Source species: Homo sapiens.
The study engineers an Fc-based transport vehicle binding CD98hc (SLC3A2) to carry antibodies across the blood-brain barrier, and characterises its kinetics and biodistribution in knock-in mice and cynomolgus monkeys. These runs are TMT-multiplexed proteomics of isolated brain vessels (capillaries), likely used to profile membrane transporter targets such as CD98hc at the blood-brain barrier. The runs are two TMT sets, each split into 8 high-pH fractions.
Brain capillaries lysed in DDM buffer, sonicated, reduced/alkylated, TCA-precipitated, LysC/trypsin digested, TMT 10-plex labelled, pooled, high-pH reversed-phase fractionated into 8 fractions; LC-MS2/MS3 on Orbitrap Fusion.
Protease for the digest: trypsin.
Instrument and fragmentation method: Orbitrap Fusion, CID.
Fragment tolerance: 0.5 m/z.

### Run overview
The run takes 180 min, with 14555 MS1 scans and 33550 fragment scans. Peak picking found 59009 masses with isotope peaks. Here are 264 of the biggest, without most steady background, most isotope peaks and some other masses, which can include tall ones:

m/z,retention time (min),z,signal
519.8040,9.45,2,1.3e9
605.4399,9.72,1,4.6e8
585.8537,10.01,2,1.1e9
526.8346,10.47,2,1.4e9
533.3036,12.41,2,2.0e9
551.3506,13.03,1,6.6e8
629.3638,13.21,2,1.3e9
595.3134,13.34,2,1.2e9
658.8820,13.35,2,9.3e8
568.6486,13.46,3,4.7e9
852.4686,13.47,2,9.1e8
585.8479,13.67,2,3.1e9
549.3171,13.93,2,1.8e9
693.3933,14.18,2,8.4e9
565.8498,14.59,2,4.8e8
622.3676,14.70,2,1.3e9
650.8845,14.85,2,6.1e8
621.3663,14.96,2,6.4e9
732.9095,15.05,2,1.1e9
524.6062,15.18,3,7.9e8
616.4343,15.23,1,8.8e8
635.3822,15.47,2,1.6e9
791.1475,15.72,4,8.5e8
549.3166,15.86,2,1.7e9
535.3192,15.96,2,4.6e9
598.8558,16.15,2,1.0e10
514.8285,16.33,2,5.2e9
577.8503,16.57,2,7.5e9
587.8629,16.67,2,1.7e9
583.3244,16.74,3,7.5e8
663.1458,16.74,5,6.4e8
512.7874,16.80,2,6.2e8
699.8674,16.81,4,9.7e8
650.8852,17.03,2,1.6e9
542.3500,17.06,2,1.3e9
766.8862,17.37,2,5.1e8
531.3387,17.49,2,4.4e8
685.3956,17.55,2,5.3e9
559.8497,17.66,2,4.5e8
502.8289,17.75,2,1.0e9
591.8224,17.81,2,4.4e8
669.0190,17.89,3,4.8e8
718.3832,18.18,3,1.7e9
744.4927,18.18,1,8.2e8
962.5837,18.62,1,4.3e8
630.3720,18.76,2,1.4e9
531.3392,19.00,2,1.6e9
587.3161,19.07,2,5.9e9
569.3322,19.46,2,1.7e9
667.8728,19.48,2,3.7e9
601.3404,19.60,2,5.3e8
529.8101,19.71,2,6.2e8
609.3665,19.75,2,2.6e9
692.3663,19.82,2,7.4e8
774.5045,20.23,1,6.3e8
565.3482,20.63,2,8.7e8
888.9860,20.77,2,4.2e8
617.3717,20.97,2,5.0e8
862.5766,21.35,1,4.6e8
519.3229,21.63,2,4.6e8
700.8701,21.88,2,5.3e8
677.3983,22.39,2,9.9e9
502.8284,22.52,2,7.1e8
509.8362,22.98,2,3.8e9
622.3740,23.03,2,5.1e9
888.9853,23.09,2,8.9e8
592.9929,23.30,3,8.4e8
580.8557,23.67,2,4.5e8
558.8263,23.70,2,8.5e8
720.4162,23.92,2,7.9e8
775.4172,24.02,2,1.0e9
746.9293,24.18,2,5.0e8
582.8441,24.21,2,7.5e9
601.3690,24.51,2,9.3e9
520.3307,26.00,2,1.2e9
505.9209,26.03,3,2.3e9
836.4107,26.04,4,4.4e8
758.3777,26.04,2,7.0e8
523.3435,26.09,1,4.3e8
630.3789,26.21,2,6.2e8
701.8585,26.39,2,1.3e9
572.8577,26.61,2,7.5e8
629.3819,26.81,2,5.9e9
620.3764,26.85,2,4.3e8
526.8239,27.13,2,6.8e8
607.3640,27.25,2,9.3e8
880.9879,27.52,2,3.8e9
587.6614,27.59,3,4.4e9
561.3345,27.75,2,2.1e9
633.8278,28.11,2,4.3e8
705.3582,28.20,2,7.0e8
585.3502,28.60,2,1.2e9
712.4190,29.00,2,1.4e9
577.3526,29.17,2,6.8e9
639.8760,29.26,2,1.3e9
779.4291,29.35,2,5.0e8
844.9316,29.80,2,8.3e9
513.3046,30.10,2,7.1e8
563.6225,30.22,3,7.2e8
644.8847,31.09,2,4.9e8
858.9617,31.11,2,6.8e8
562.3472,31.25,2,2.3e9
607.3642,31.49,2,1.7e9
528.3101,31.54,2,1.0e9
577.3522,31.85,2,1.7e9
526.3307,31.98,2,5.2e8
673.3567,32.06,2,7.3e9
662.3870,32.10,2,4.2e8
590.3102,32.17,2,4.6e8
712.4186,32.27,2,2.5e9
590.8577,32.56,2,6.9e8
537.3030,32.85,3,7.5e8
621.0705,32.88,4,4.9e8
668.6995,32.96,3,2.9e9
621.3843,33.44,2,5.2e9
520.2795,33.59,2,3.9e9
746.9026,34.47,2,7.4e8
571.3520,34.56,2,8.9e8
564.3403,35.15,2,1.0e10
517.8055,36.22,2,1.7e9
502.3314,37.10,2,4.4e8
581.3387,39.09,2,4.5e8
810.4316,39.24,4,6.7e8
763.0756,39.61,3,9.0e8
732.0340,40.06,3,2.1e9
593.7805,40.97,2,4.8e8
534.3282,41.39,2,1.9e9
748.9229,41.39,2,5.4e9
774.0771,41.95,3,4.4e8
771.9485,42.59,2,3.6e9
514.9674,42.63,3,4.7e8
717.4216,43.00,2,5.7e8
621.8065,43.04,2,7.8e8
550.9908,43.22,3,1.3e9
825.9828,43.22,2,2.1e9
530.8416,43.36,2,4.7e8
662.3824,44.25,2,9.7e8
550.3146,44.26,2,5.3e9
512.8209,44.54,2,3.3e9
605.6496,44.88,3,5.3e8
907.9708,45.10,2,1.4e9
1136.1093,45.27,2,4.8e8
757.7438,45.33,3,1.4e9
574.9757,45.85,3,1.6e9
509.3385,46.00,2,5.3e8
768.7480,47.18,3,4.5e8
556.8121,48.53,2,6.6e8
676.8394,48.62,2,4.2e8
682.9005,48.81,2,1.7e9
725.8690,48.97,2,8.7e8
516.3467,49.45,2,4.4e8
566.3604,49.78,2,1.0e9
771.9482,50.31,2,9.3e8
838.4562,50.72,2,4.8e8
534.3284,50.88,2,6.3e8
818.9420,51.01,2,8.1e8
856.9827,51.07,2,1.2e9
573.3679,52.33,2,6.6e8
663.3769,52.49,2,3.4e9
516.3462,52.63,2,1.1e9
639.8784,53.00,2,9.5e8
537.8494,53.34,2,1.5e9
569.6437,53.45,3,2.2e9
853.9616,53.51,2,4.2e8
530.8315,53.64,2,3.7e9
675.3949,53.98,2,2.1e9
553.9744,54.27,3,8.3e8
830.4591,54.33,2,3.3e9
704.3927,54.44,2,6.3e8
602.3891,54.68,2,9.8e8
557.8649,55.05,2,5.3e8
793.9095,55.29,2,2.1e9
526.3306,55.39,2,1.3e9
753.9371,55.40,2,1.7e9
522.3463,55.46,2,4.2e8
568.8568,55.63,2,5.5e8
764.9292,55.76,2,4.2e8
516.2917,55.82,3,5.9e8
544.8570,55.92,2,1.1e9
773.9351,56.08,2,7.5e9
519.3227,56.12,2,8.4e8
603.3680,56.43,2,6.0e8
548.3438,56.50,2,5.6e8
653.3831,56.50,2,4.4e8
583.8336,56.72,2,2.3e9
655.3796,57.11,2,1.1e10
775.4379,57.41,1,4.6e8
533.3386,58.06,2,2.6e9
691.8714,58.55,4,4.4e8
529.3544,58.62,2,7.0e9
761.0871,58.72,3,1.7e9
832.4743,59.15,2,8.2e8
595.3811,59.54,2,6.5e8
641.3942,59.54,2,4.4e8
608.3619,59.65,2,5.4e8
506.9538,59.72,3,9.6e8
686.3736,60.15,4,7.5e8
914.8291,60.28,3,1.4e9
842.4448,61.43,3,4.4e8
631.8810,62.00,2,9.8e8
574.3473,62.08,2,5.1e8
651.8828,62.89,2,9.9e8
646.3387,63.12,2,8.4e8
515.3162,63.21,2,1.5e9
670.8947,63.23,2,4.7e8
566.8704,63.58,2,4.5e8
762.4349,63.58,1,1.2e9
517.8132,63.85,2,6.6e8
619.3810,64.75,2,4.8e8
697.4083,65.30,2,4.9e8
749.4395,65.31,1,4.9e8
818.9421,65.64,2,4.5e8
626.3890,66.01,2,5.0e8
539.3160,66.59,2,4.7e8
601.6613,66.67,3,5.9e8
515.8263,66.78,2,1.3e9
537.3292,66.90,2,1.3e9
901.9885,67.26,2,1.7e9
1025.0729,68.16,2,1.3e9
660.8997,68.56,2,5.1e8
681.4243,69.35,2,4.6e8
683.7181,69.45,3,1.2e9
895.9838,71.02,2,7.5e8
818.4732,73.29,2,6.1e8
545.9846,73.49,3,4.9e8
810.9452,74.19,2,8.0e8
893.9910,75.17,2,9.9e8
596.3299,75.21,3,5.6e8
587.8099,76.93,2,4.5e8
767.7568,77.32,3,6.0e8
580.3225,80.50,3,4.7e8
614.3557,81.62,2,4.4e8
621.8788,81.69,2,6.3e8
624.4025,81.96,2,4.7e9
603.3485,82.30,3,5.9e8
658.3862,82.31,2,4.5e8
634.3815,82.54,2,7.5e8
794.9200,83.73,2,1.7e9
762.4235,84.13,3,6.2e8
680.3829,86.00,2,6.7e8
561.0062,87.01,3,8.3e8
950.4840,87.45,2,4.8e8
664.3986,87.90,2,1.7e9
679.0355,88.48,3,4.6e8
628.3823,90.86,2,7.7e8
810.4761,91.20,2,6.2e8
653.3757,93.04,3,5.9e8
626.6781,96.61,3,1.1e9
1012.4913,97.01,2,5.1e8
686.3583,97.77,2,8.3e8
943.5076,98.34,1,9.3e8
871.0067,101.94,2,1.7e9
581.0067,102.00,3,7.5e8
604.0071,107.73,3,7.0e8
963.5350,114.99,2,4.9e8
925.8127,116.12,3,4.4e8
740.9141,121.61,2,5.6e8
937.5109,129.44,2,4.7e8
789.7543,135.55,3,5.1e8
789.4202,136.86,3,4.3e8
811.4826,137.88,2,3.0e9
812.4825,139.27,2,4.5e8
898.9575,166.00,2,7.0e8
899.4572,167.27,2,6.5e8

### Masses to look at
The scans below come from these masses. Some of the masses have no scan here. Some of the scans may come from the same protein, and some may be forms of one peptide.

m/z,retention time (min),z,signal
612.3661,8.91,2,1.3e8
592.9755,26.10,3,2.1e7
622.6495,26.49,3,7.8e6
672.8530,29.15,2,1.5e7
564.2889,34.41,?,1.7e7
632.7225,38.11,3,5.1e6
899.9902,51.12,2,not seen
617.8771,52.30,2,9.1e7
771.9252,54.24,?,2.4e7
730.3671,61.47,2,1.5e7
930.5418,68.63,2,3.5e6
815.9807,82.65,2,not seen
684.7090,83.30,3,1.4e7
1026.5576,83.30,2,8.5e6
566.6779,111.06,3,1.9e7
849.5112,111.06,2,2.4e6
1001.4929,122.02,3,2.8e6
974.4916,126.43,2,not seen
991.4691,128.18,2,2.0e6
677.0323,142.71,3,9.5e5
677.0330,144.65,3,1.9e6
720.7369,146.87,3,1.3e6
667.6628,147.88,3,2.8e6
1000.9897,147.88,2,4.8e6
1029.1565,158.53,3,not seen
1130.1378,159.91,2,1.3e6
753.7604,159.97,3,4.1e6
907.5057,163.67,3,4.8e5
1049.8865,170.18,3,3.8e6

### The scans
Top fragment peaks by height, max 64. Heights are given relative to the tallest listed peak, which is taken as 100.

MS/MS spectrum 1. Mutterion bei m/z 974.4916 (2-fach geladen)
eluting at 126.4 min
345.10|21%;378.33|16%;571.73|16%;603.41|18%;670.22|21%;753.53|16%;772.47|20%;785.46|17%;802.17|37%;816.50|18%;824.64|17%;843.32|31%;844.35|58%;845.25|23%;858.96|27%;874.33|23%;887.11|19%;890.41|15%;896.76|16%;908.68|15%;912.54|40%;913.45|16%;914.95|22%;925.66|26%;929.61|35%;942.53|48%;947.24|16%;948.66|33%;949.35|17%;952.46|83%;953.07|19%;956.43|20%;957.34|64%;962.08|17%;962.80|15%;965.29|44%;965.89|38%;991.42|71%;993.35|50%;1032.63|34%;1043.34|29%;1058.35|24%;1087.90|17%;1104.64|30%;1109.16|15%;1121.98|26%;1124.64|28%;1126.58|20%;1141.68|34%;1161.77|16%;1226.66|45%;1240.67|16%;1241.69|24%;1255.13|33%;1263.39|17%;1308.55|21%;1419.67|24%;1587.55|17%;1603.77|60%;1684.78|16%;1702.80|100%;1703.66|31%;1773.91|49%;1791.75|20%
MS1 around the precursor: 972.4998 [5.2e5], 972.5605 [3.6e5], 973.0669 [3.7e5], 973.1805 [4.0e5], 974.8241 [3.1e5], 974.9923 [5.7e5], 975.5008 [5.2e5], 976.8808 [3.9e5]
What each peak is: 345.10: b1, 603.41: y5, 844.35: b5, 845.25: b5 isotope, 890.41: y7, 957.34: b6, 965.29: prec-H2O++, 991.42: y8, 1104.64: y9, 1241.69: y10, 1603.77: y13, 1684.78: b12-H2O, 1702.80: b12, 1703.66: b12 isotope, 1773.91: b13
Match: [TMT6plex]-DTFNHLTTWLEDAR (99%)
Protein: Ras-related protein Rab-2A (RAB2A, P61019)

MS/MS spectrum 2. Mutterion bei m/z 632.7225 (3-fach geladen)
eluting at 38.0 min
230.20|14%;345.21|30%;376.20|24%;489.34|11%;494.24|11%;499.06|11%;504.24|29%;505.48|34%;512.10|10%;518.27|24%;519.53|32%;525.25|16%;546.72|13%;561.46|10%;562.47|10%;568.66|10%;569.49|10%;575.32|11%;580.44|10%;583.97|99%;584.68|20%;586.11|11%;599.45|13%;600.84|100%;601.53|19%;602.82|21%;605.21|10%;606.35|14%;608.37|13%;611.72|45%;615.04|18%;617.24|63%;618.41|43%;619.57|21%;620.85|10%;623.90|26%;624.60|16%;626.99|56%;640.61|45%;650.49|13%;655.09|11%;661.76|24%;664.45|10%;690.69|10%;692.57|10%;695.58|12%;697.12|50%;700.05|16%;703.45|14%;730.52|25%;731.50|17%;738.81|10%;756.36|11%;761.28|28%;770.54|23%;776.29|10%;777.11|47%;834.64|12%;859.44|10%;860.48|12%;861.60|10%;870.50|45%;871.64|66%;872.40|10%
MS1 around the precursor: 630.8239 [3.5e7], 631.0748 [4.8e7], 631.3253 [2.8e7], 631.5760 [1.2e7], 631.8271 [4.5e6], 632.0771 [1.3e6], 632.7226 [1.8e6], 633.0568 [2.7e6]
What each peak is: 345.21: b1, 376.20: y1, 499.06: y6++, 504.24: y2, 519.53: b5++, 583.97: b6++, 617.24: y3, 626.99: prec-H2O+++, 640.61: b7++, 697.12: b8++, 730.52: y4, 859.44: y5
Match: [TMT6plex]-DK[TMT6plex]PTHEILQK[TMT6plex] (99%)
Protein: Phosphorylase b kinase regulatory subunit beta (PHKB, Q93100)

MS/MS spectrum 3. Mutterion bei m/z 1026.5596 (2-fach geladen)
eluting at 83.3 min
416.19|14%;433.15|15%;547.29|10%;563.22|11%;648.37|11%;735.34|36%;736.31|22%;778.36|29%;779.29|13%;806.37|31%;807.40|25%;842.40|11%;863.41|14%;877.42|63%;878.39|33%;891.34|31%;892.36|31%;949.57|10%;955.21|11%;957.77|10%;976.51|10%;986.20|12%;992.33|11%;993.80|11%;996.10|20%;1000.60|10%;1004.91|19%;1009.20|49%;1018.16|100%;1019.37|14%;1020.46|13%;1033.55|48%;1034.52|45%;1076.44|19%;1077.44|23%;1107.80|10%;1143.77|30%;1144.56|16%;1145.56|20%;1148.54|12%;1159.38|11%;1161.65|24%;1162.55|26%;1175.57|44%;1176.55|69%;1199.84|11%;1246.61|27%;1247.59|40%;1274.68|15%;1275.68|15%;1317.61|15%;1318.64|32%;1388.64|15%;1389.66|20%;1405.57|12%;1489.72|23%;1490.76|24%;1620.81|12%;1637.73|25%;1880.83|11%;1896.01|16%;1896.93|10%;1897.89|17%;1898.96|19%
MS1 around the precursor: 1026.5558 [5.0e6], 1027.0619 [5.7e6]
What each peak is: 416.19: b2, 433.15: y2, 547.29: y3, 563.22: b3, 648.37: y4, 735.34: y5, 736.31: y5 isotope, 778.36: b5, 779.29: b5 isotope, 806.37: y6, 863.41: a6, 877.42: y7, 878.39: y7 isotope, 891.34: b6, 976.51: y8, 1033.55: y9, 1076.44: b8, 1161.65: y10, 1175.57: b9, 1246.61: b10, 1274.68: y11, 1275.68: y11 isotope, 1317.61: b11, 1388.64: y12, 1489.72: y13, 1490.76: y13 isotope
Match: [TMT6plex]-GEFTNLQGVAASTNGK[TMT6plex] (99%)
Protein: Tripartite motif-containing protein 2 (TRIM2, Q9C040)

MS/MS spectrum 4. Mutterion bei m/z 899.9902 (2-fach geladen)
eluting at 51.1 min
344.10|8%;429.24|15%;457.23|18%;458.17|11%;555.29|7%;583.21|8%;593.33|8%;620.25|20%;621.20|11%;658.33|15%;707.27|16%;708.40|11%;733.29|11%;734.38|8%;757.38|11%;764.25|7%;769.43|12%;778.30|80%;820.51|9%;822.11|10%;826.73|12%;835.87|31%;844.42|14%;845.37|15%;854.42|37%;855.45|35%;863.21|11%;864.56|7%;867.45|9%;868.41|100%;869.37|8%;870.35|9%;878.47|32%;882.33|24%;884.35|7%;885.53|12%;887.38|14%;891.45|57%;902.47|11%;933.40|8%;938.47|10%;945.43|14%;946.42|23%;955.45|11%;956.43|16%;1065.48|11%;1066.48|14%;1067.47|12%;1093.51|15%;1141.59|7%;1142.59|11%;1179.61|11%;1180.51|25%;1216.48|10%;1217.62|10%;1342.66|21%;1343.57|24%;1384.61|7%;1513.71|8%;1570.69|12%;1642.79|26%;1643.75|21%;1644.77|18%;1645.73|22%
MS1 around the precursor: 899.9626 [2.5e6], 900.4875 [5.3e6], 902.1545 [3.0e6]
What each peak is: 344.10: b2, 429.24: a3, 457.23: b3, 458.17: y4, 620.25: b4, 658.33: y6, 707.27: b5, 757.38: y7, 778.30: b13++, 844.42: b6, 854.42: y8, 938.47: y9-NH3, 945.43: b7, 955.45: y9, 1141.59: b9, 1179.61: y11, 1342.66: y12
Match: [TMT6plex]-GGIYSHTPVSLGRPE (99%)
Protein: Tubulointerstitial nephritis antigen-like (TINAGL1, Q9GZM7)

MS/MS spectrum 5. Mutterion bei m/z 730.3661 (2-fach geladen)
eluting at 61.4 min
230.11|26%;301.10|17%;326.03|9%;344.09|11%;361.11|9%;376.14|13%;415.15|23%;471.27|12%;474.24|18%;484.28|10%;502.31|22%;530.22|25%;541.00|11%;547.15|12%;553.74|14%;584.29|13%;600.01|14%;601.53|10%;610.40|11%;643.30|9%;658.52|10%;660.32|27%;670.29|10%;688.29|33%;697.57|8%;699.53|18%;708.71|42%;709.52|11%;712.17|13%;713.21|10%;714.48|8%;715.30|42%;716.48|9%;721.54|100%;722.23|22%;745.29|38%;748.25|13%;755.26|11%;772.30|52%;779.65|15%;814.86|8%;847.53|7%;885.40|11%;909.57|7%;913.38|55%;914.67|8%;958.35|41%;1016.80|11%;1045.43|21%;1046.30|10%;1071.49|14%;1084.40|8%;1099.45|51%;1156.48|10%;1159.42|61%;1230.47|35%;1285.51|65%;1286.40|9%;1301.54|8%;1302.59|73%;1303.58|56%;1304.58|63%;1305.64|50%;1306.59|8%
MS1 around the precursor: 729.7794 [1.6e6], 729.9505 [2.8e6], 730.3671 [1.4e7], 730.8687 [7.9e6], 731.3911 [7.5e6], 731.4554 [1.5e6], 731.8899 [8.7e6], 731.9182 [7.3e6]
What each peak is: 301.10: b1, 344.09: y3-NH3, 361.11: y3, 415.15: b2, 474.24: a3, 484.28: b3-H2O, 502.31: b3, 530.22: y4-NH3, 547.15: y4, 660.32: a4, 670.29: b4-H2O, 688.29: b4, 715.30: y6, 716.48: y6 isotope, 721.54: prec-H2O++, 745.29: b5, 755.26: y7-NH3, 772.30: y7, 885.40: a7, 913.38: b7, 958.35: y8, 1045.43: y9, 1046.30: y9 isotope, 1071.49: a8, 1099.45: b8, 1156.48: b9, 1159.42: y10, 1285.51: b10, 1286.40: b10 isotope
Match: [TMT6plex]-ANSWGPAWGER (99%)
Protein: Tubulointerstitial nephritis antigen-like (TINAGL1, Q9GZM7)

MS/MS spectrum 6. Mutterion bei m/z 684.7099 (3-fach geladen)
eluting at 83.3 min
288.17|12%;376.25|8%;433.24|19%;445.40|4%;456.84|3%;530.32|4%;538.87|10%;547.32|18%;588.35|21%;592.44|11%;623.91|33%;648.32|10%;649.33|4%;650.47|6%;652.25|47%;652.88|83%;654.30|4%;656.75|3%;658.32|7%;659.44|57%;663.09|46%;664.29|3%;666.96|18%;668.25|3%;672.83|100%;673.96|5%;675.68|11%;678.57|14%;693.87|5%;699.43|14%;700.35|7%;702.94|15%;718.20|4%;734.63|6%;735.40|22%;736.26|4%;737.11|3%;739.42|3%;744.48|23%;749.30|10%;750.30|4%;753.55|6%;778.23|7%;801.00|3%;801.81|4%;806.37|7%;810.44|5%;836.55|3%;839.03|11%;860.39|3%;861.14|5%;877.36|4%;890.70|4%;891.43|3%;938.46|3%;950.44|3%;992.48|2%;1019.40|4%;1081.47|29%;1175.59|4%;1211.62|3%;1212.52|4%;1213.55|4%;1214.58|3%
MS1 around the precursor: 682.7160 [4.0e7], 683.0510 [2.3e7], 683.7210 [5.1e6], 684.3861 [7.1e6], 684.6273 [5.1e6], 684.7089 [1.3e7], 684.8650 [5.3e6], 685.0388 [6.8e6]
The same neutral mass as scan 3, at another charge and at about the same time. Recurring here: that scan's b6, b9, y2, y3, y4, y5 and y6.
What each peak is: 376.25: y1, 433.24: y2, 538.87: b8++, 547.32: y3, 588.35: b9++, 623.91: b10++, 648.32: y4, 649.33: y4 isotope, 659.44: b11++, 678.57: prec-H2O+++, 693.87: b12-H2O++, 702.94: b12++, 735.40: y5, 736.26: y5 isotope, 744.48: b13-H2O++, 753.55: b13++, 806.37: y6, 839.03: b15++, 860.39: y7-NH3, 891.43: b6, 1175.59: b9
Match: [TMT6plex]-GEFTNLQGVAASTNGK[TMT6plex] (90%)
Protein: Tripartite motif-containing protein 2 (TRIM2, Q9C040)

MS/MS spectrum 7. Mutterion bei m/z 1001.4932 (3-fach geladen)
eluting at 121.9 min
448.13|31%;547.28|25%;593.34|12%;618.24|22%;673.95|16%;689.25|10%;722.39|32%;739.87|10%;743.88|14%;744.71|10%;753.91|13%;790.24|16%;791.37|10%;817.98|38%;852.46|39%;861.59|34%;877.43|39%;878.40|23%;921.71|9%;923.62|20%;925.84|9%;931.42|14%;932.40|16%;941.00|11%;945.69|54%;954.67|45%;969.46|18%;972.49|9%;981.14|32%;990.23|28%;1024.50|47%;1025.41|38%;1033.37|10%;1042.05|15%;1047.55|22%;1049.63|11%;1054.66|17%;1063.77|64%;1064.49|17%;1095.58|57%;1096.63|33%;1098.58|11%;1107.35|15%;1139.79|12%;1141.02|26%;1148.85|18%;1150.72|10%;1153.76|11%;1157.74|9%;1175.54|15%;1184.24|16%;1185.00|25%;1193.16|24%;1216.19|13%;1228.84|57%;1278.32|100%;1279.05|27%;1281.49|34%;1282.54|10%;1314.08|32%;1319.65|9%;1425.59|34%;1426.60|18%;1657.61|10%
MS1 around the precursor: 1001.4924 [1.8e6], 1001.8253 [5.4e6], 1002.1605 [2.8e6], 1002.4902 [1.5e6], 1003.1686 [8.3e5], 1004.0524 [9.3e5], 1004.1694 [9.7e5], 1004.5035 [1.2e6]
What each peak is: 448.13: y4, 547.28: y5, 593.34: b3, 618.24: y6, 673.95: b10++, 689.25: y7, 722.39: b4, 739.87: y15-H2O++, 753.91: b11++, 790.24: y8, 791.37: y8 isotope, 817.98: b13++, 852.46: b14-H2O++, 861.59: b14++, 877.43: y9, 878.40: y9 isotope, 932.40: b6, 954.67: b15++, 969.46: y19-H2O++, 981.14: b16-H2O++, 990.23: b16++, 1024.50: y10, 1025.41: y10 isotope, 1047.55: b7, 1054.66: b17-H2O++, 1063.77: b17++, 1095.58: y11, 1096.63: y11 isotope, 1107.35: b18++, 1141.02: y22++, 1157.74: b19++, 1175.54: b8, 1184.24: b20-H2O++, 1193.16: b20++, 1228.84: b21++, 1278.32: b22++, 1281.49: y12, 1282.54: y12 isotope, 1314.08: b23++, 1425.59: y14, 1426.60: y14 isotope
Match: [TMT6plex]-LIHEPLDQGNC[Carbamidomethyl]AGSWAFSTAAVASDR (99%)
Protein: Tubulointerstitial nephritis antigen-like (TINAGL1, Q9GZM7)

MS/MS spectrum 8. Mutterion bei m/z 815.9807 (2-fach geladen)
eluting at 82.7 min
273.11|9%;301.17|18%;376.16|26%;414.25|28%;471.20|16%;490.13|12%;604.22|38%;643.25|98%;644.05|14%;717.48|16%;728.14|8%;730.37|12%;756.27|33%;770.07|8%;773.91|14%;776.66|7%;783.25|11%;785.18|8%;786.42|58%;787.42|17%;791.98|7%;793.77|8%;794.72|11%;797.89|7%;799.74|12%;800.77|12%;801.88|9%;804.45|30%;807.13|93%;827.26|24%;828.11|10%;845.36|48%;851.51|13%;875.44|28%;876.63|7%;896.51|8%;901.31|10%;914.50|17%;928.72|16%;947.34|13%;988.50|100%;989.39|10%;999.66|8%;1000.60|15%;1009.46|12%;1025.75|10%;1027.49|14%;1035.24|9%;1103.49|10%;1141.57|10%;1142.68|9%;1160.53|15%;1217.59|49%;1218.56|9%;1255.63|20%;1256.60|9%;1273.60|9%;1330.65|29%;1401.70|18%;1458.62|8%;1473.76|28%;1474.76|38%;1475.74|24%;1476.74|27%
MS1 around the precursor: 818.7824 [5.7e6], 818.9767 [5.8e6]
What each peak is: 273.11: a1, 301.17: b1, 376.16: y1, 414.25: b2, 471.20: b3, 490.13: y2, 604.22: y3, 643.25: b5, 644.05: b5 isotope, 717.48: y4, 756.27: b6, 786.42: y5-H2O, 804.45: y5, 807.13: prec-H2O++, 875.44: y6, 876.63: y6 isotope, 896.51: b8-H2O, 914.50: b8, 988.50: y7, 989.39: y7 isotope, 1009.46: b9-H2O, 1027.49: b9, 1103.49: y8, 1141.57: b10, 1142.68: b10 isotope, 1160.53: y9, 1217.59: y10, 1218.56: y10 isotope, 1255.63: b11, 1256.60: b11 isotope, 1330.65: y11
Match: [TMT6plex]-ALGGDLASINNK[TMT6plex] (99%)
Protein: Macrophage mannose receptor 1 (MRC1, P22897)

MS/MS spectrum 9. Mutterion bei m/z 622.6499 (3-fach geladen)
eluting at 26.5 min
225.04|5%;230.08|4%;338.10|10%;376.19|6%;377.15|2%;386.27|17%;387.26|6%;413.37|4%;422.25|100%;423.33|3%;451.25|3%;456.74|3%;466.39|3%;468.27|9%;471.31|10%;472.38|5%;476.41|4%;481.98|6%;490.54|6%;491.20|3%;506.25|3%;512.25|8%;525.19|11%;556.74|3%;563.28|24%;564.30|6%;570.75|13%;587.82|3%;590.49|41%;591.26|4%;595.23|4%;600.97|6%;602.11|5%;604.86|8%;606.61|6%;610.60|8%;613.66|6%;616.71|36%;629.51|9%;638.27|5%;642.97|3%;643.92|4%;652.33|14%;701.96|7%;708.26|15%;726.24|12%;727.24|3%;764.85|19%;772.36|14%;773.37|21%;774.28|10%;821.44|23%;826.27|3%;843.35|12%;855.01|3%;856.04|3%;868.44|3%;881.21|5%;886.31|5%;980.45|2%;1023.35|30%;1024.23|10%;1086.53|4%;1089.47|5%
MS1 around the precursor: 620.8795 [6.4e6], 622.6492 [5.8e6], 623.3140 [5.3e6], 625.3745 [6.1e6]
What each peak is: 386.27: b1, 387.26: b1 isotope, 422.25: b6++, 512.25: y8++, 525.19: b3-NH3, 563.28: y5, 564.30: y5 isotope, 570.75: b8++, 616.71: prec-H2O+++, 652.33: b9++, 708.26: y6-H2O, 726.24: y6, 727.24: y6 isotope, 843.35: b6, 886.31: y7, 980.45: b7, 1023.35: y8, 1024.23: y8 isotope
Match: [TMT6plex]-RGVVSDHC[Carbamidomethyl]YPFSGR (99%)
Protein: Tubulointerstitial nephritis antigen-like (TINAGL1, Q9GZM7)

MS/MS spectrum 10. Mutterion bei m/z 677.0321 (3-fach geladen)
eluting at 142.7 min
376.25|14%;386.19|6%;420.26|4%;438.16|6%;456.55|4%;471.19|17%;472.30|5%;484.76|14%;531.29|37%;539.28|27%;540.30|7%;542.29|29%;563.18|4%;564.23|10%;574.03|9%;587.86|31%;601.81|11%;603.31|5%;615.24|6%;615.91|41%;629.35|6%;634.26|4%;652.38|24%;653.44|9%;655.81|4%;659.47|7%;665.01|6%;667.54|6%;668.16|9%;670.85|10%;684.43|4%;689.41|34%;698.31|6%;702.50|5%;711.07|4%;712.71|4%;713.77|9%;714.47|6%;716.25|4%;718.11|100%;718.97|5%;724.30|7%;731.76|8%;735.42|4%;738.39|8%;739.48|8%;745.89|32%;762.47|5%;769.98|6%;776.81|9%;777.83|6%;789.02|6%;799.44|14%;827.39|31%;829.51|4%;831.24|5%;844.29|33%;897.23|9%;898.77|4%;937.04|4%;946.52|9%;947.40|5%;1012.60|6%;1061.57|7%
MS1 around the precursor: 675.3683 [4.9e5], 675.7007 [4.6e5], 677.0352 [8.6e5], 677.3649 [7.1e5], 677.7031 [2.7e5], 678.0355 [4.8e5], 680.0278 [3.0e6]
What each peak is: 376.25: y1, 484.76: b6++, 531.29: y6++, 539.28: y2, 540.30: y2 isotope, 542.29: b7++, 603.31: b3, 615.91: b8++, 652.38: y3, 653.44: y3 isotope, 684.43: b4-H2O, 689.41: b9++, 702.50: b4, 713.77: y9++, 745.89: b10++, 799.44: y4, 827.39: b11++, 844.29: y11++, 946.52: y5, 947.40: y5 isotope, 1061.57: y6
Match: [TMT6plex]-LMEVHEDFFLYK[TMT6plex] (99%)
Protein: Tubulointerstitial nephritis antigen-like (TINAGL1, Q9GZM7)

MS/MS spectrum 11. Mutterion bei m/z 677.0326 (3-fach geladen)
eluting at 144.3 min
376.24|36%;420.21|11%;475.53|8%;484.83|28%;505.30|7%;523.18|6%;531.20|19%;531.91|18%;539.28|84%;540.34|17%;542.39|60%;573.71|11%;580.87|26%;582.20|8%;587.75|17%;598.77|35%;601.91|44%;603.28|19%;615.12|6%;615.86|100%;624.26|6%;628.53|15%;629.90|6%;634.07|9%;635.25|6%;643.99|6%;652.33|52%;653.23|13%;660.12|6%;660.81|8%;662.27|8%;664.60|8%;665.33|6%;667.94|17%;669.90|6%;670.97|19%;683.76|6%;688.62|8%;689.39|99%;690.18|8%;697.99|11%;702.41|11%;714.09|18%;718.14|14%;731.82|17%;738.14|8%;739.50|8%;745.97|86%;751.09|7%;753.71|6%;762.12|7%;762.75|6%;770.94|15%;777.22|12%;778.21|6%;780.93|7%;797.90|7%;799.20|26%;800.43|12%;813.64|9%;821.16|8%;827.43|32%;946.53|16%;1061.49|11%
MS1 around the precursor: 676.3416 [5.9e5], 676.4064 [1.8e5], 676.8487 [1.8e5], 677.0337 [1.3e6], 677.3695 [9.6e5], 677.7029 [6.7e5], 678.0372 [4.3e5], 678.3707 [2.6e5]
The same precursor as scan 10, but 2 min later. Recurring here: scan 10's b11++, y1, y2, y3, y5, y6, y6++ and y9++.
What each peak is: 376.24: y1, 420.21: b5++, 484.83: b6++, 531.20: y6++, 539.28: y2, 540.34: y2 isotope, 542.39: b7++, 603.28: b3, 615.86: b8++, 652.33: y3, 653.23: y3 isotope, 670.97: prec-H2O+++, 689.39: b9++, 702.41: b4, 714.09: y9++, 745.97: b10++, 827.43: b11++, 946.53: y5, 1061.49: y6
Match: [TMT6plex]-LMEVHEDFFLYK[TMT6plex] (99%)
Protein: Tubulointerstitial nephritis antigen-like (TINAGL1, Q9GZM7)

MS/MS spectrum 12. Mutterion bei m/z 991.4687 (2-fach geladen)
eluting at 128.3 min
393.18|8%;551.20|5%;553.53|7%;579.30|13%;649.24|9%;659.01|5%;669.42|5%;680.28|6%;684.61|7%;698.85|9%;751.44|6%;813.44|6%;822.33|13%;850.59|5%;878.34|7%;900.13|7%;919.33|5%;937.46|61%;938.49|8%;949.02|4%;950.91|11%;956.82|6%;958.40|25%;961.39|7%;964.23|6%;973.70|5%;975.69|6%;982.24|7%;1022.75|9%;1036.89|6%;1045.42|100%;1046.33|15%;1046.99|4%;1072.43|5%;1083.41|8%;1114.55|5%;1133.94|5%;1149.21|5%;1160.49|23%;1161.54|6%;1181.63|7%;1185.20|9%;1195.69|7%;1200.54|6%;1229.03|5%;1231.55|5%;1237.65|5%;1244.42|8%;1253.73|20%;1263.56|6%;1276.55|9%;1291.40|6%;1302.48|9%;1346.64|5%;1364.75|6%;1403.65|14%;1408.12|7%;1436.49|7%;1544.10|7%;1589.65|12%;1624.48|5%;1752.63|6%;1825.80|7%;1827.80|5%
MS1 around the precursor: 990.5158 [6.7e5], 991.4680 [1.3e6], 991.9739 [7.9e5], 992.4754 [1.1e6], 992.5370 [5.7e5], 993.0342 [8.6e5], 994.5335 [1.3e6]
Compared with scan 5, the neutral mass is about 522.21 Da heavier. Shared peaks include that scan's y8 and y9. Moved by the same mass: that scan's b2 to 937.46 (b6 here).
What each peak is: 393.18: b1, 551.20: a2, 579.30: b2, 680.28: b3, 751.44: b4, 822.33: b5, 919.33: b6-H2O, 937.46: b6, 938.49: b6 isotope, 958.40: y8, 1045.42: y9, 1046.33: y9 isotope, 1160.49: y10, 1161.54: y10 isotope, 1231.55: y11, 1302.48: y12, 1346.64: b10-H2O, 1364.75: b10, 1403.65: y13, 1589.65: y14
Match: [TMT6plex]-YWTAAN[Deamidated]SWGPAWGER (99%)
Protein: Tubulointerstitial nephritis antigen-like (TINAGL1, Q9GZM7)

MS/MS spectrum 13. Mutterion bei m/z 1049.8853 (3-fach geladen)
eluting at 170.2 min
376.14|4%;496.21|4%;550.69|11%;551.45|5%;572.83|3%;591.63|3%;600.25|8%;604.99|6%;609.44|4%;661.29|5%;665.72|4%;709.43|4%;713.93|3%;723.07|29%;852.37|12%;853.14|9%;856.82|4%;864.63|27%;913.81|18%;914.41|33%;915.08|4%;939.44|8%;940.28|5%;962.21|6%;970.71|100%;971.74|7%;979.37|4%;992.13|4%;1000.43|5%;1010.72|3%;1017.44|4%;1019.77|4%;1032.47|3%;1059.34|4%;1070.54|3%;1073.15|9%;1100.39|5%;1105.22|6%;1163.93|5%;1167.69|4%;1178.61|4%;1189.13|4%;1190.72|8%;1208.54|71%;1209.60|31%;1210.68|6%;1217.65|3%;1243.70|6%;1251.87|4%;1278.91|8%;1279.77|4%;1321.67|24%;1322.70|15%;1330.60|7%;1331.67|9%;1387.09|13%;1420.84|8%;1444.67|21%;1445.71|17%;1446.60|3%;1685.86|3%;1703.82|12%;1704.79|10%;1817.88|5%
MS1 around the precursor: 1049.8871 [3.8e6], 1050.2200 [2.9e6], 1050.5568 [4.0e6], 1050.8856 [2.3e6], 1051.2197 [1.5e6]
What each peak is: 376.14: y1, 550.69: b7-H2O++, 600.25: b8-H2O++, 604.99: y9++, 609.44: b8++, 661.29: y10++, 665.72: b9++, 723.07: b10++, 852.37: y14++, 864.63: b13++, 914.41: b14++, 939.44: y6, 940.28: y6 isotope, 970.71: b15++, 1000.43: b6-NH3, 1017.44: b6, 1100.39: b7-H2O, 1105.22: b18++, 1178.61: b19++, 1208.54: y9, 1209.60: y9 isotope, 1217.65: b8, 1321.67: y10, 1322.70: y10 isotope, 1330.60: b9, 1387.09: b23++, 1420.84: y11, 1444.67: b10, 1445.71: b10 isotope, 1685.86: y14-H2O, 1703.82: y14, 1704.79: y14 isotope, 1817.88: y15
Match: [TMT6plex]-NMHEIYTVLNPGEVLPTAFEASEK[TMT6plex] (99%)
Protein: Tubulointerstitial nephritis antigen-like (TINAGL1, Q9GZM7)

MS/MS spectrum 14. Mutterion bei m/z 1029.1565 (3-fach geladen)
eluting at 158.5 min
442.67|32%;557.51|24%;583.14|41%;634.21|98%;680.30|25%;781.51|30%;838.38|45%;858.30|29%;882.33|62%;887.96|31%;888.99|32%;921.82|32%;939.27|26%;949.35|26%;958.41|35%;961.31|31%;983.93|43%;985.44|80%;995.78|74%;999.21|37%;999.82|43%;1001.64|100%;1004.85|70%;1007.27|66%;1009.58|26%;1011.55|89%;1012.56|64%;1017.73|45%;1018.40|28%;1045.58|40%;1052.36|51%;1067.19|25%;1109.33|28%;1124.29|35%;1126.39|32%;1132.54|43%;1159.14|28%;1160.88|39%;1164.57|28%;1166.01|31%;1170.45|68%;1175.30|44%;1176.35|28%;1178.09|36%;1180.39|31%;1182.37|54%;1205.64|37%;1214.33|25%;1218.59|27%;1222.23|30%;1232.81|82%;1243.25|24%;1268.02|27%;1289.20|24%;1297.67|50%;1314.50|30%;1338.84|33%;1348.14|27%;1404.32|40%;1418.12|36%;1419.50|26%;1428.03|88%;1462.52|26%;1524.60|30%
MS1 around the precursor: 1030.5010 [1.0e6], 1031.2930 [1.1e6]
What each peak is: 634.21: y5, 680.30: b4, 781.51: y13++, 838.38: b6, 1132.54: y9, 1164.57: b9-H2O, 1170.45: b19++, 1182.37: b9, 1268.02: y22-H2O++, 1428.03: b23++, 1462.52: y12, 1524.60: b12
Match: [TMT6plex]-DSTFSAWTGLNDVNSEHTFLWTDGR (85%)
Protein: Macrophage mannose receptor 1 (MRC1, P22897)

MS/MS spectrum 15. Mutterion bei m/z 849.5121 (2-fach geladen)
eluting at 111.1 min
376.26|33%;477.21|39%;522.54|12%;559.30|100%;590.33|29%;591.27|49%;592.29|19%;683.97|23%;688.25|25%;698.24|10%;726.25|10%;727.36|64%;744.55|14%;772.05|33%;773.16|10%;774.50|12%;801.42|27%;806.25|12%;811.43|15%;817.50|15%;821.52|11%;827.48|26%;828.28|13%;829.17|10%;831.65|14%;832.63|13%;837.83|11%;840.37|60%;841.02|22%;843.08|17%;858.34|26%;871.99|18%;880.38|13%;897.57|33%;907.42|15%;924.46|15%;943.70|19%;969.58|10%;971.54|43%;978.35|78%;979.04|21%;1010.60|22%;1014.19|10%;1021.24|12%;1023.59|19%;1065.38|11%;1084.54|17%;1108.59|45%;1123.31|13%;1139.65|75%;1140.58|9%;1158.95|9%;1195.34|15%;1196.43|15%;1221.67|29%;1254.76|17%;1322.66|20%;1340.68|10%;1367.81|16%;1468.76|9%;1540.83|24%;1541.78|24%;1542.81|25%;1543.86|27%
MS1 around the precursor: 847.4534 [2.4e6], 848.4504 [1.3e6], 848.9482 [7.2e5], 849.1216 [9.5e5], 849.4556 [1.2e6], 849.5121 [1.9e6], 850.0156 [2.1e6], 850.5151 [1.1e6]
What each peak is: 376.26: y1, 477.21: y2, 559.30: b3, 590.33: y3, 688.25: b4, 727.36: y4, 801.42: b5, 858.34: b6, 897.57: y6, 971.54: b7, 1010.60: y7, 1108.59: b8, 1139.65: y8, 1140.58: y8 isotope, 1221.67: b9, 1254.76: y9, 1322.66: b10, 1367.81: y10
Match: [TMT6plex]-TLDELGIHLTK[TMT6plex] (99%)
Protein: 116 kDa U5 small nuclear ribonucleoprotein component (EFTUD2, Q15029)

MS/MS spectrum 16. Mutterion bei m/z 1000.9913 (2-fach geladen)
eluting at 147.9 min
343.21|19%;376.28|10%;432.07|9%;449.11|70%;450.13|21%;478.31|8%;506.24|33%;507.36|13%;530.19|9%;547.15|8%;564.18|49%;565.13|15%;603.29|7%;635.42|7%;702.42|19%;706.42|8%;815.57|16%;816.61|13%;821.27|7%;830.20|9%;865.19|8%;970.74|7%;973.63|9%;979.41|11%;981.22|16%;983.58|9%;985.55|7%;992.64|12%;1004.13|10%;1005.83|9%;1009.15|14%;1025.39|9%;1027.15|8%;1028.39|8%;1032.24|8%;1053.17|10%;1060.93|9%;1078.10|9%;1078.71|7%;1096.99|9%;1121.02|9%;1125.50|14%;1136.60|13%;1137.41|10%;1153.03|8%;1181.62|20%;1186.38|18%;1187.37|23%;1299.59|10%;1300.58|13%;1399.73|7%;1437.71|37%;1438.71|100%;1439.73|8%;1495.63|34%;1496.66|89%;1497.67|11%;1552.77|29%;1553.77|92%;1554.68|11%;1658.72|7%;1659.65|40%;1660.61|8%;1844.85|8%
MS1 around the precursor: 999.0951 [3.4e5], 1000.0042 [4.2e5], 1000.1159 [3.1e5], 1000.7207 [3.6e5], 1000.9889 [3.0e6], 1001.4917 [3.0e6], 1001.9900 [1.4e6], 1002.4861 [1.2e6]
What each peak is: 343.21: b1, 432.07: y3-NH3, 449.11: y3, 450.13: y3 isotope, 478.31: a2, 506.24: b2, 507.36: b2 isotope, 547.15: y4-NH3, 564.18: y4, 565.13: y4 isotope, 603.29: b3, 702.42: b4, 815.57: b5, 865.19: y6, 973.63: b7, 1136.60: b8, 1137.41: b8 isotope, 1186.38: y9, 1299.59: y10, 1437.71: b10, 1495.63: y12, 1552.77: b11, 1658.72: y13
Match: [TMT6plex]-IYPVLGTYWDN[Deamidated]C[Carbamidomethyl]NR (98%)
Protein: Tubulointerstitial nephritis antigen-like (TINAGL1, Q9GZM7)

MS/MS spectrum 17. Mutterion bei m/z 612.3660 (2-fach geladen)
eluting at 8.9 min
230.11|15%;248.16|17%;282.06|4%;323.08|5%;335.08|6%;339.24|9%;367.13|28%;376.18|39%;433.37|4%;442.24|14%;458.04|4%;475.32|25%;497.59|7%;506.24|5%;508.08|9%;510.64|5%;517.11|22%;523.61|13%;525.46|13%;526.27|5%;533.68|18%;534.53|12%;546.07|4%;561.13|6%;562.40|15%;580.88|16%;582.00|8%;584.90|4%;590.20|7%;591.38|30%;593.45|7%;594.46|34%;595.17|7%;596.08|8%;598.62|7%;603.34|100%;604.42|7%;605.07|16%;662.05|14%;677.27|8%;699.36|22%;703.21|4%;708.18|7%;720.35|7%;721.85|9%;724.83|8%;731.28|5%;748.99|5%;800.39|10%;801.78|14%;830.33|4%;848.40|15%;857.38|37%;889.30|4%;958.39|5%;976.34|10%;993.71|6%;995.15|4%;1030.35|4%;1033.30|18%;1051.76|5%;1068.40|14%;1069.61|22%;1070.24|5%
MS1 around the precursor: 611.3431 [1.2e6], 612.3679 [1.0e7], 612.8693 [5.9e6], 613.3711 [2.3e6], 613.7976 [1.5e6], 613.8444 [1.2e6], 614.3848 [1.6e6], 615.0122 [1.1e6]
What each peak is: 339.24: a1, 367.13: b1, 376.18: y1, 475.32: y2, 562.40: y3, 603.34: prec-H2O++, 699.36: y4, 731.28: b5-H2O, 800.39: y5, 830.33: b6-H2O, 848.40: b6, 857.38: y6
Match: [TMT6plex]-HGTHSVK[TMT6plex] (99%)
Protein: Tubulointerstitial nephritis antigen-like (TINAGL1, Q9GZM7)

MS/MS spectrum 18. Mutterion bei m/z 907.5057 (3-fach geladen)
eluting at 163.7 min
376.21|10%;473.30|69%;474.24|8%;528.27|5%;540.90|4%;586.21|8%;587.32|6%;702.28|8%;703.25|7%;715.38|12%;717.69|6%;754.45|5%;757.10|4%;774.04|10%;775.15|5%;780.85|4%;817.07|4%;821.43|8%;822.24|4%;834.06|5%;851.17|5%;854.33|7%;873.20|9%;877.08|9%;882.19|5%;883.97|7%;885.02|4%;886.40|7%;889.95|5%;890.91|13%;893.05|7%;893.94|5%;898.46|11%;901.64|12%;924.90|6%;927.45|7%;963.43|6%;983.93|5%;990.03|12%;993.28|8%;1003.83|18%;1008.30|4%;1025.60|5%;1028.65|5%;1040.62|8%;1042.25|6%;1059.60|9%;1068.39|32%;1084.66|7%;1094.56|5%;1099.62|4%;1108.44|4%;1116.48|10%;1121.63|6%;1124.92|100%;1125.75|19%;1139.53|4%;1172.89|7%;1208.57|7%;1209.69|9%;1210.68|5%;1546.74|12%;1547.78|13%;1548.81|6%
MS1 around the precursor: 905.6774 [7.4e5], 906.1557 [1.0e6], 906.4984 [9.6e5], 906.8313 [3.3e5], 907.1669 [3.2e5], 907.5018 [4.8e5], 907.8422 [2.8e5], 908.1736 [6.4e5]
What each peak is: 376.21: y1, 473.30: y2, 474.24: y2 isotope, 528.27: b3, 586.21: y3, 715.38: y4, 757.10: y11++, 774.04: b12++, 873.20: b14-H2O++, 882.19: b14++, 1003.83: b16++, 1068.39: b17++, 1094.56: b8, 1124.92: b18++, 1208.57: b9, 1546.74: b12, 1547.78: b12 isotope
Match: [TMT6plex]-LGQPLLNENPQLSEGWEIPK[TMT6plex] (99%)
Protein: Zinc finger CCHC domain-containing protein 8 (ZCCHC8, Q6NZY4)

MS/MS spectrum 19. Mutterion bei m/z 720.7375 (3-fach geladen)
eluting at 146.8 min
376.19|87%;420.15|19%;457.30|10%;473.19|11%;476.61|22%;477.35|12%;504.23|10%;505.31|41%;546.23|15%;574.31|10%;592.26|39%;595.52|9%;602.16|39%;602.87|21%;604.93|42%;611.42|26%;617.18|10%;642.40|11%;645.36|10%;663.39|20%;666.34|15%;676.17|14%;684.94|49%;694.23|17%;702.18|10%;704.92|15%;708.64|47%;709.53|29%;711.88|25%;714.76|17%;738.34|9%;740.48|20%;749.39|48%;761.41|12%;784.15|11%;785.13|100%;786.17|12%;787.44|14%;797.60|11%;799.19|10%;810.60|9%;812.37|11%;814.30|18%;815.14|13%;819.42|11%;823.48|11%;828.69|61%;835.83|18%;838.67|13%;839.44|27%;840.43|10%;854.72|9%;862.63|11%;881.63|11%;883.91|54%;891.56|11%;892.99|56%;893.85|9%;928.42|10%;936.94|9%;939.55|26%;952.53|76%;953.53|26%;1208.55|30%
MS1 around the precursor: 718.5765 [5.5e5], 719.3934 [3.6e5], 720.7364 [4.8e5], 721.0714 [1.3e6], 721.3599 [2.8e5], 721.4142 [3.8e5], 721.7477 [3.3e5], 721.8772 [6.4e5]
Against scan 13, the neutral mass is about 987.44 Da lighter. Recurring here: scan 13's y1, y6, y9 and y9++. Shifted by that mass, divided by the ion's charge: that scan's b10 to 457.30 (b2 here), b19++ to 684.94 (b11++ here), b23++ to 892.99 (b15++ here).
What each peak is: 376.19: y1, 457.30: b2, 505.31: y2, 574.31: y3-H2O, 592.26: y3, 604.93: y9++, 611.42: b4 or b10++, 645.36: y4-H2O, 663.39: y4, 684.94: b11++, 740.48: b5, 749.39: b12++, 785.13: b13++, 828.69: b14++, 839.44: b6, 840.43: b6 isotope, 883.91: b15-H2O++, 892.99: b15++, 939.55: y6, 952.53: b7, 953.53: b7 isotope, 1208.55: y9
Match: [TMT6plex]-LNPGEVLPTAFEASEK[TMT6plex] (99%)
Protein: Tubulointerstitial nephritis antigen-like (TINAGL1, Q9GZM7)

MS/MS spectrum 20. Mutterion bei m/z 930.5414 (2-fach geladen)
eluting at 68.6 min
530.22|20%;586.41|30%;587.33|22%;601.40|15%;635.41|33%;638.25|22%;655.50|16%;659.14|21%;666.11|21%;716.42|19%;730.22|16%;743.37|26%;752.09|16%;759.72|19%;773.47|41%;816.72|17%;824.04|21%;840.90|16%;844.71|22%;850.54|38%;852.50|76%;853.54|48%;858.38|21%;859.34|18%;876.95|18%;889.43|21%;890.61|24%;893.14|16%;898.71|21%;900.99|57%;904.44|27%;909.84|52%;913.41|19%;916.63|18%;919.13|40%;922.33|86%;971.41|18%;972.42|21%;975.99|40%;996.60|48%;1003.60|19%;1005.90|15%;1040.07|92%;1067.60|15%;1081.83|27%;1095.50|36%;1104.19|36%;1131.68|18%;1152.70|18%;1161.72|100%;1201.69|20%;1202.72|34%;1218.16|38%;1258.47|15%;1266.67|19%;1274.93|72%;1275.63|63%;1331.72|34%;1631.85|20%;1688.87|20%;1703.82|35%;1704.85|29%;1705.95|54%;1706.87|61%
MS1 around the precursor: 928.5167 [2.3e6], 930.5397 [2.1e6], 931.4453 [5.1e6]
What each peak is: 530.22: b3, 586.41: y3, 601.40: y8++, 659.14: b4, 666.11: y9++, 730.22: b5, 858.38: b6, 889.43: y5, 971.41: b7, 1201.69: y8
Match: [TMT6plex]-GNEEAQIFRPLK[TMT6plex] (99%)
Protein: 116 kDa U5 small nuclear ribonucleoprotein component (EFTUD2, Q15029)

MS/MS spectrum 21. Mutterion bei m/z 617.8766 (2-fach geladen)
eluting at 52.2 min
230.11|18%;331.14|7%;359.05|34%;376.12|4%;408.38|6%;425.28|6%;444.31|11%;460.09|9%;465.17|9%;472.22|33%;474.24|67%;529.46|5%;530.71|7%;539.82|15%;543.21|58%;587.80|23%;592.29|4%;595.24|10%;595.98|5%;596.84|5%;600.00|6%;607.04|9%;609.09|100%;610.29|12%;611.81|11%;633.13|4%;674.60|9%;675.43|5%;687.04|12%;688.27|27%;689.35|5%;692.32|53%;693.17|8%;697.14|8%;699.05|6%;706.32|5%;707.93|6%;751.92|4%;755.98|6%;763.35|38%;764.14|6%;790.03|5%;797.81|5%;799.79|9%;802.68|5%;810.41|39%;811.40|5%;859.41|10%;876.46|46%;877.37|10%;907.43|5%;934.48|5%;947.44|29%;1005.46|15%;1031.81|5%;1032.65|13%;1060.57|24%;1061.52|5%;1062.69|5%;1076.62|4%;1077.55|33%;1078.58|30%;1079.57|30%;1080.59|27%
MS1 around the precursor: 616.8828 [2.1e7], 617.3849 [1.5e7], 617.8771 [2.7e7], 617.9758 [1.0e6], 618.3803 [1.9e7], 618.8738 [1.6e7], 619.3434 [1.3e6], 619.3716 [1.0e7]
What each peak is: 331.14: a1, 359.05: b1, 425.28: y3, 444.31: a2, 472.22: b2, 474.24: b7++, 543.21: b3, 595.24: y5, 609.09: prec-H2O++, 692.32: y6, 693.17: y6 isotope, 763.35: y7, 810.41: b6, 811.40: b6 isotope, 859.41: y8-NH3, 876.46: y8, 877.37: y8 isotope, 947.44: b7, 1060.57: b8, 1061.52: b8 isotope
Match: [TMT6plex]-ELAPGLHLR (99%)
Protein: Tubulointerstitial nephritis antigen-like (TINAGL1, Q9GZM7)

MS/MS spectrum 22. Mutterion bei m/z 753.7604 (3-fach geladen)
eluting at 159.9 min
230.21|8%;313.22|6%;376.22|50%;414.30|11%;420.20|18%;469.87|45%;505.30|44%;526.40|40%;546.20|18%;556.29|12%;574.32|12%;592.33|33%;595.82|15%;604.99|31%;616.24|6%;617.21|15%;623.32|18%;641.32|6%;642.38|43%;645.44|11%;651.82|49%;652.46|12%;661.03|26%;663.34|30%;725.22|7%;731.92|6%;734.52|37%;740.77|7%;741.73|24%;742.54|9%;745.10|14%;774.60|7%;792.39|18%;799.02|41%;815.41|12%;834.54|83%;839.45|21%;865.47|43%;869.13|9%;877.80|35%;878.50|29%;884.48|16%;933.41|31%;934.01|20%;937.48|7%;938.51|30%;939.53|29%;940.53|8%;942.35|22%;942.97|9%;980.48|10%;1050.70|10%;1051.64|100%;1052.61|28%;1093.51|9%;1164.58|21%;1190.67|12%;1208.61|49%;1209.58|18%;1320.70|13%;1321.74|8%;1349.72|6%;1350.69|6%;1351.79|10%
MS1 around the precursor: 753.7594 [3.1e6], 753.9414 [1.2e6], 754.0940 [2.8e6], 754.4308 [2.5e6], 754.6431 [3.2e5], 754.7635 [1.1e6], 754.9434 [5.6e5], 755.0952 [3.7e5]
Compared with scan 19, the neutral mass is about 99.07 Da heavier. Shared peaks include that scan's y1, y2, y3, y4, y9 and y9++. Shifted by that mass, divided by the ion's charge: scan 19's b5 to 839.45 (b6 here), b6 to 938.51 (b7 here), b7 to 1051.64 (b8 here), b11++ to 734.52 (b12++ here), b12++ to 799.02 (b13++ here).
What each peak is: 376.22: y1, 414.30: a2, 420.20: b6++, 505.30: y2, 526.40: b8++, 556.29: y8++ or b3, 574.32: y3-H2O, 592.33: y3, 595.82: y9-H2O++, 604.99: y9++, 616.24: b10-H2O++, 645.44: y4-H2O, 651.82: b11-H2O++, 661.03: b11++, 663.34: y4, 734.52: b12++, 792.39: y5, 799.02: b13++, 834.54: b14++, 839.45: b6, 869.13: b15-H2O++, 877.80: b15++, 933.41: b16-H2O++, 938.51: b7, 942.35: b16++, 1051.64: b8, 1052.61: b8 isotope, 1093.51: y8-H2O, 1208.61: y9, 1209.58: y9 isotope, 1320.70: b11, 1321.74: y10
Match: [TMT6plex]-VLNPGEVLPTAFEASEK[TMT6plex] (99%)
Protein: Tubulointerstitial nephritis antigen-like (TINAGL1, Q9GZM7)

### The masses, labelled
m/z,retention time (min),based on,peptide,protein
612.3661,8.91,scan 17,[TMT6plex]-HGTHSVK[TMT6plex],TINAGL1
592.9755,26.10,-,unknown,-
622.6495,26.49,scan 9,[TMT6plex]-RGVVSDHC[Carbamidomethyl]YPFSGR,TINAGL1
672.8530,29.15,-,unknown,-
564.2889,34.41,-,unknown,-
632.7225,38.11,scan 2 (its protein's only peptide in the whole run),[TMT6plex]-DK[TMT6plex]PTHEILQK[TMT6plex],PHKB (rests on one peptide)
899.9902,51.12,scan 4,[TMT6plex]-GGIYSHTPVSLGRPE,TINAGL1
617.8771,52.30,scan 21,[TMT6plex]-ELAPGLHLR,TINAGL1
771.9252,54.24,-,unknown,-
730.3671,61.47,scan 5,[TMT6plex]-ANSWGPAWGER,TINAGL1
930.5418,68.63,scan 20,[TMT6plex]-GNEEAQIFRPLK[TMT6plex],EFTUD2
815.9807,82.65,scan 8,[TMT6plex]-ALGGDLASINNK[TMT6plex],MRC1
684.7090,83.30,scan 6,[TMT6plex]-GEFTNLQGVAASTNGK[TMT6plex],TRIM2
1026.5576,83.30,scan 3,[TMT6plex]-GEFTNLQGVAASTNGK[TMT6plex],TRIM2
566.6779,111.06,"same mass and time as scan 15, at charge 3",[TMT6plex]-TLDELGIHLTK[TMT6plex],EFTUD2
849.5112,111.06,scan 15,[TMT6plex]-TLDELGIHLTK[TMT6plex],EFTUD2
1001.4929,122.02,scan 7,[TMT6plex]-LIHEPLDQGNC[Carbamidomethyl]AGSWAFSTAAVASDR,TINAGL1
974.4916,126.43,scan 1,[TMT6plex]-DTFNHLTTWLEDAR,RAB2A
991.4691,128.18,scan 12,[TMT6plex]-YWTAAN[Deamidated]SWGPAWGER,TINAGL1
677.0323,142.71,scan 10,[TMT6plex]-LMEVHEDFFLYK[TMT6plex],TINAGL1
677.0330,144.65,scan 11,[TMT6plex]-LMEVHEDFFLYK[TMT6plex],TINAGL1
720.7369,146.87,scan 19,[TMT6plex]-LNPGEVLPTAFEASEK[TMT6plex],TINAGL1
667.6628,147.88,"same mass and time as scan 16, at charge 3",[TMT6plex]-IYPVLGTYWDN[Deamidated]C[Carbamidomethyl]NR,TINAGL1
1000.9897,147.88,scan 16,[TMT6plex]-IYPVLGTYWDN[Deamidated]C[Carbamidomethyl]NR,TINAGL1
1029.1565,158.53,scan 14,[TMT6plex]-DSTFSAWTGLNDVNSEHTFLWTDGR,MRC1
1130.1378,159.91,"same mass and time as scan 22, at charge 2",[TMT6plex]-VLNPGEVLPTAFEASEK[TMT6plex],TINAGL1
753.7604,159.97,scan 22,[TMT6plex]-VLNPGEVLPTAFEASEK[TMT6plex],TINAGL1
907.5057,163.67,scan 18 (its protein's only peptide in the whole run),[TMT6plex]-LGQPLLNENPQLSEGWEIPK[TMT6plex],ZCCHC8 (rests on one peptide)
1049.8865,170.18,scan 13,[TMT6plex]-NMHEIYTVLNPGEVLPTAFEASEK[TMT6plex],TINAGL1

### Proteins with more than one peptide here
- Scans 4, 5, 7, 9, 10, 11, 12, 13, 16, 17, 19, 21 and 22: 12 peptides of Tubulointerstitial nephritis antigen-like (TINAGL1, Q9GZM7). These scans cover residues 30-38, 111-124, 189-212, 216-241, 285-298, 366-392, 397-403 and 420-434 of its 467 residues.
- Scans 8 and 14: 2 peptides of Macrophage mannose receptor 1 (MRC1, P22897). These scans cover residues 682-693 and 1002-1026 of its 1456 residues.
- Scans 15 and 20: 2 peptides of 116 kDa U5 small nuclear ribonucleoprotein component (EFTUD2, Q15029). These scans cover residues 395-405 and 570-581 of its 972 residues.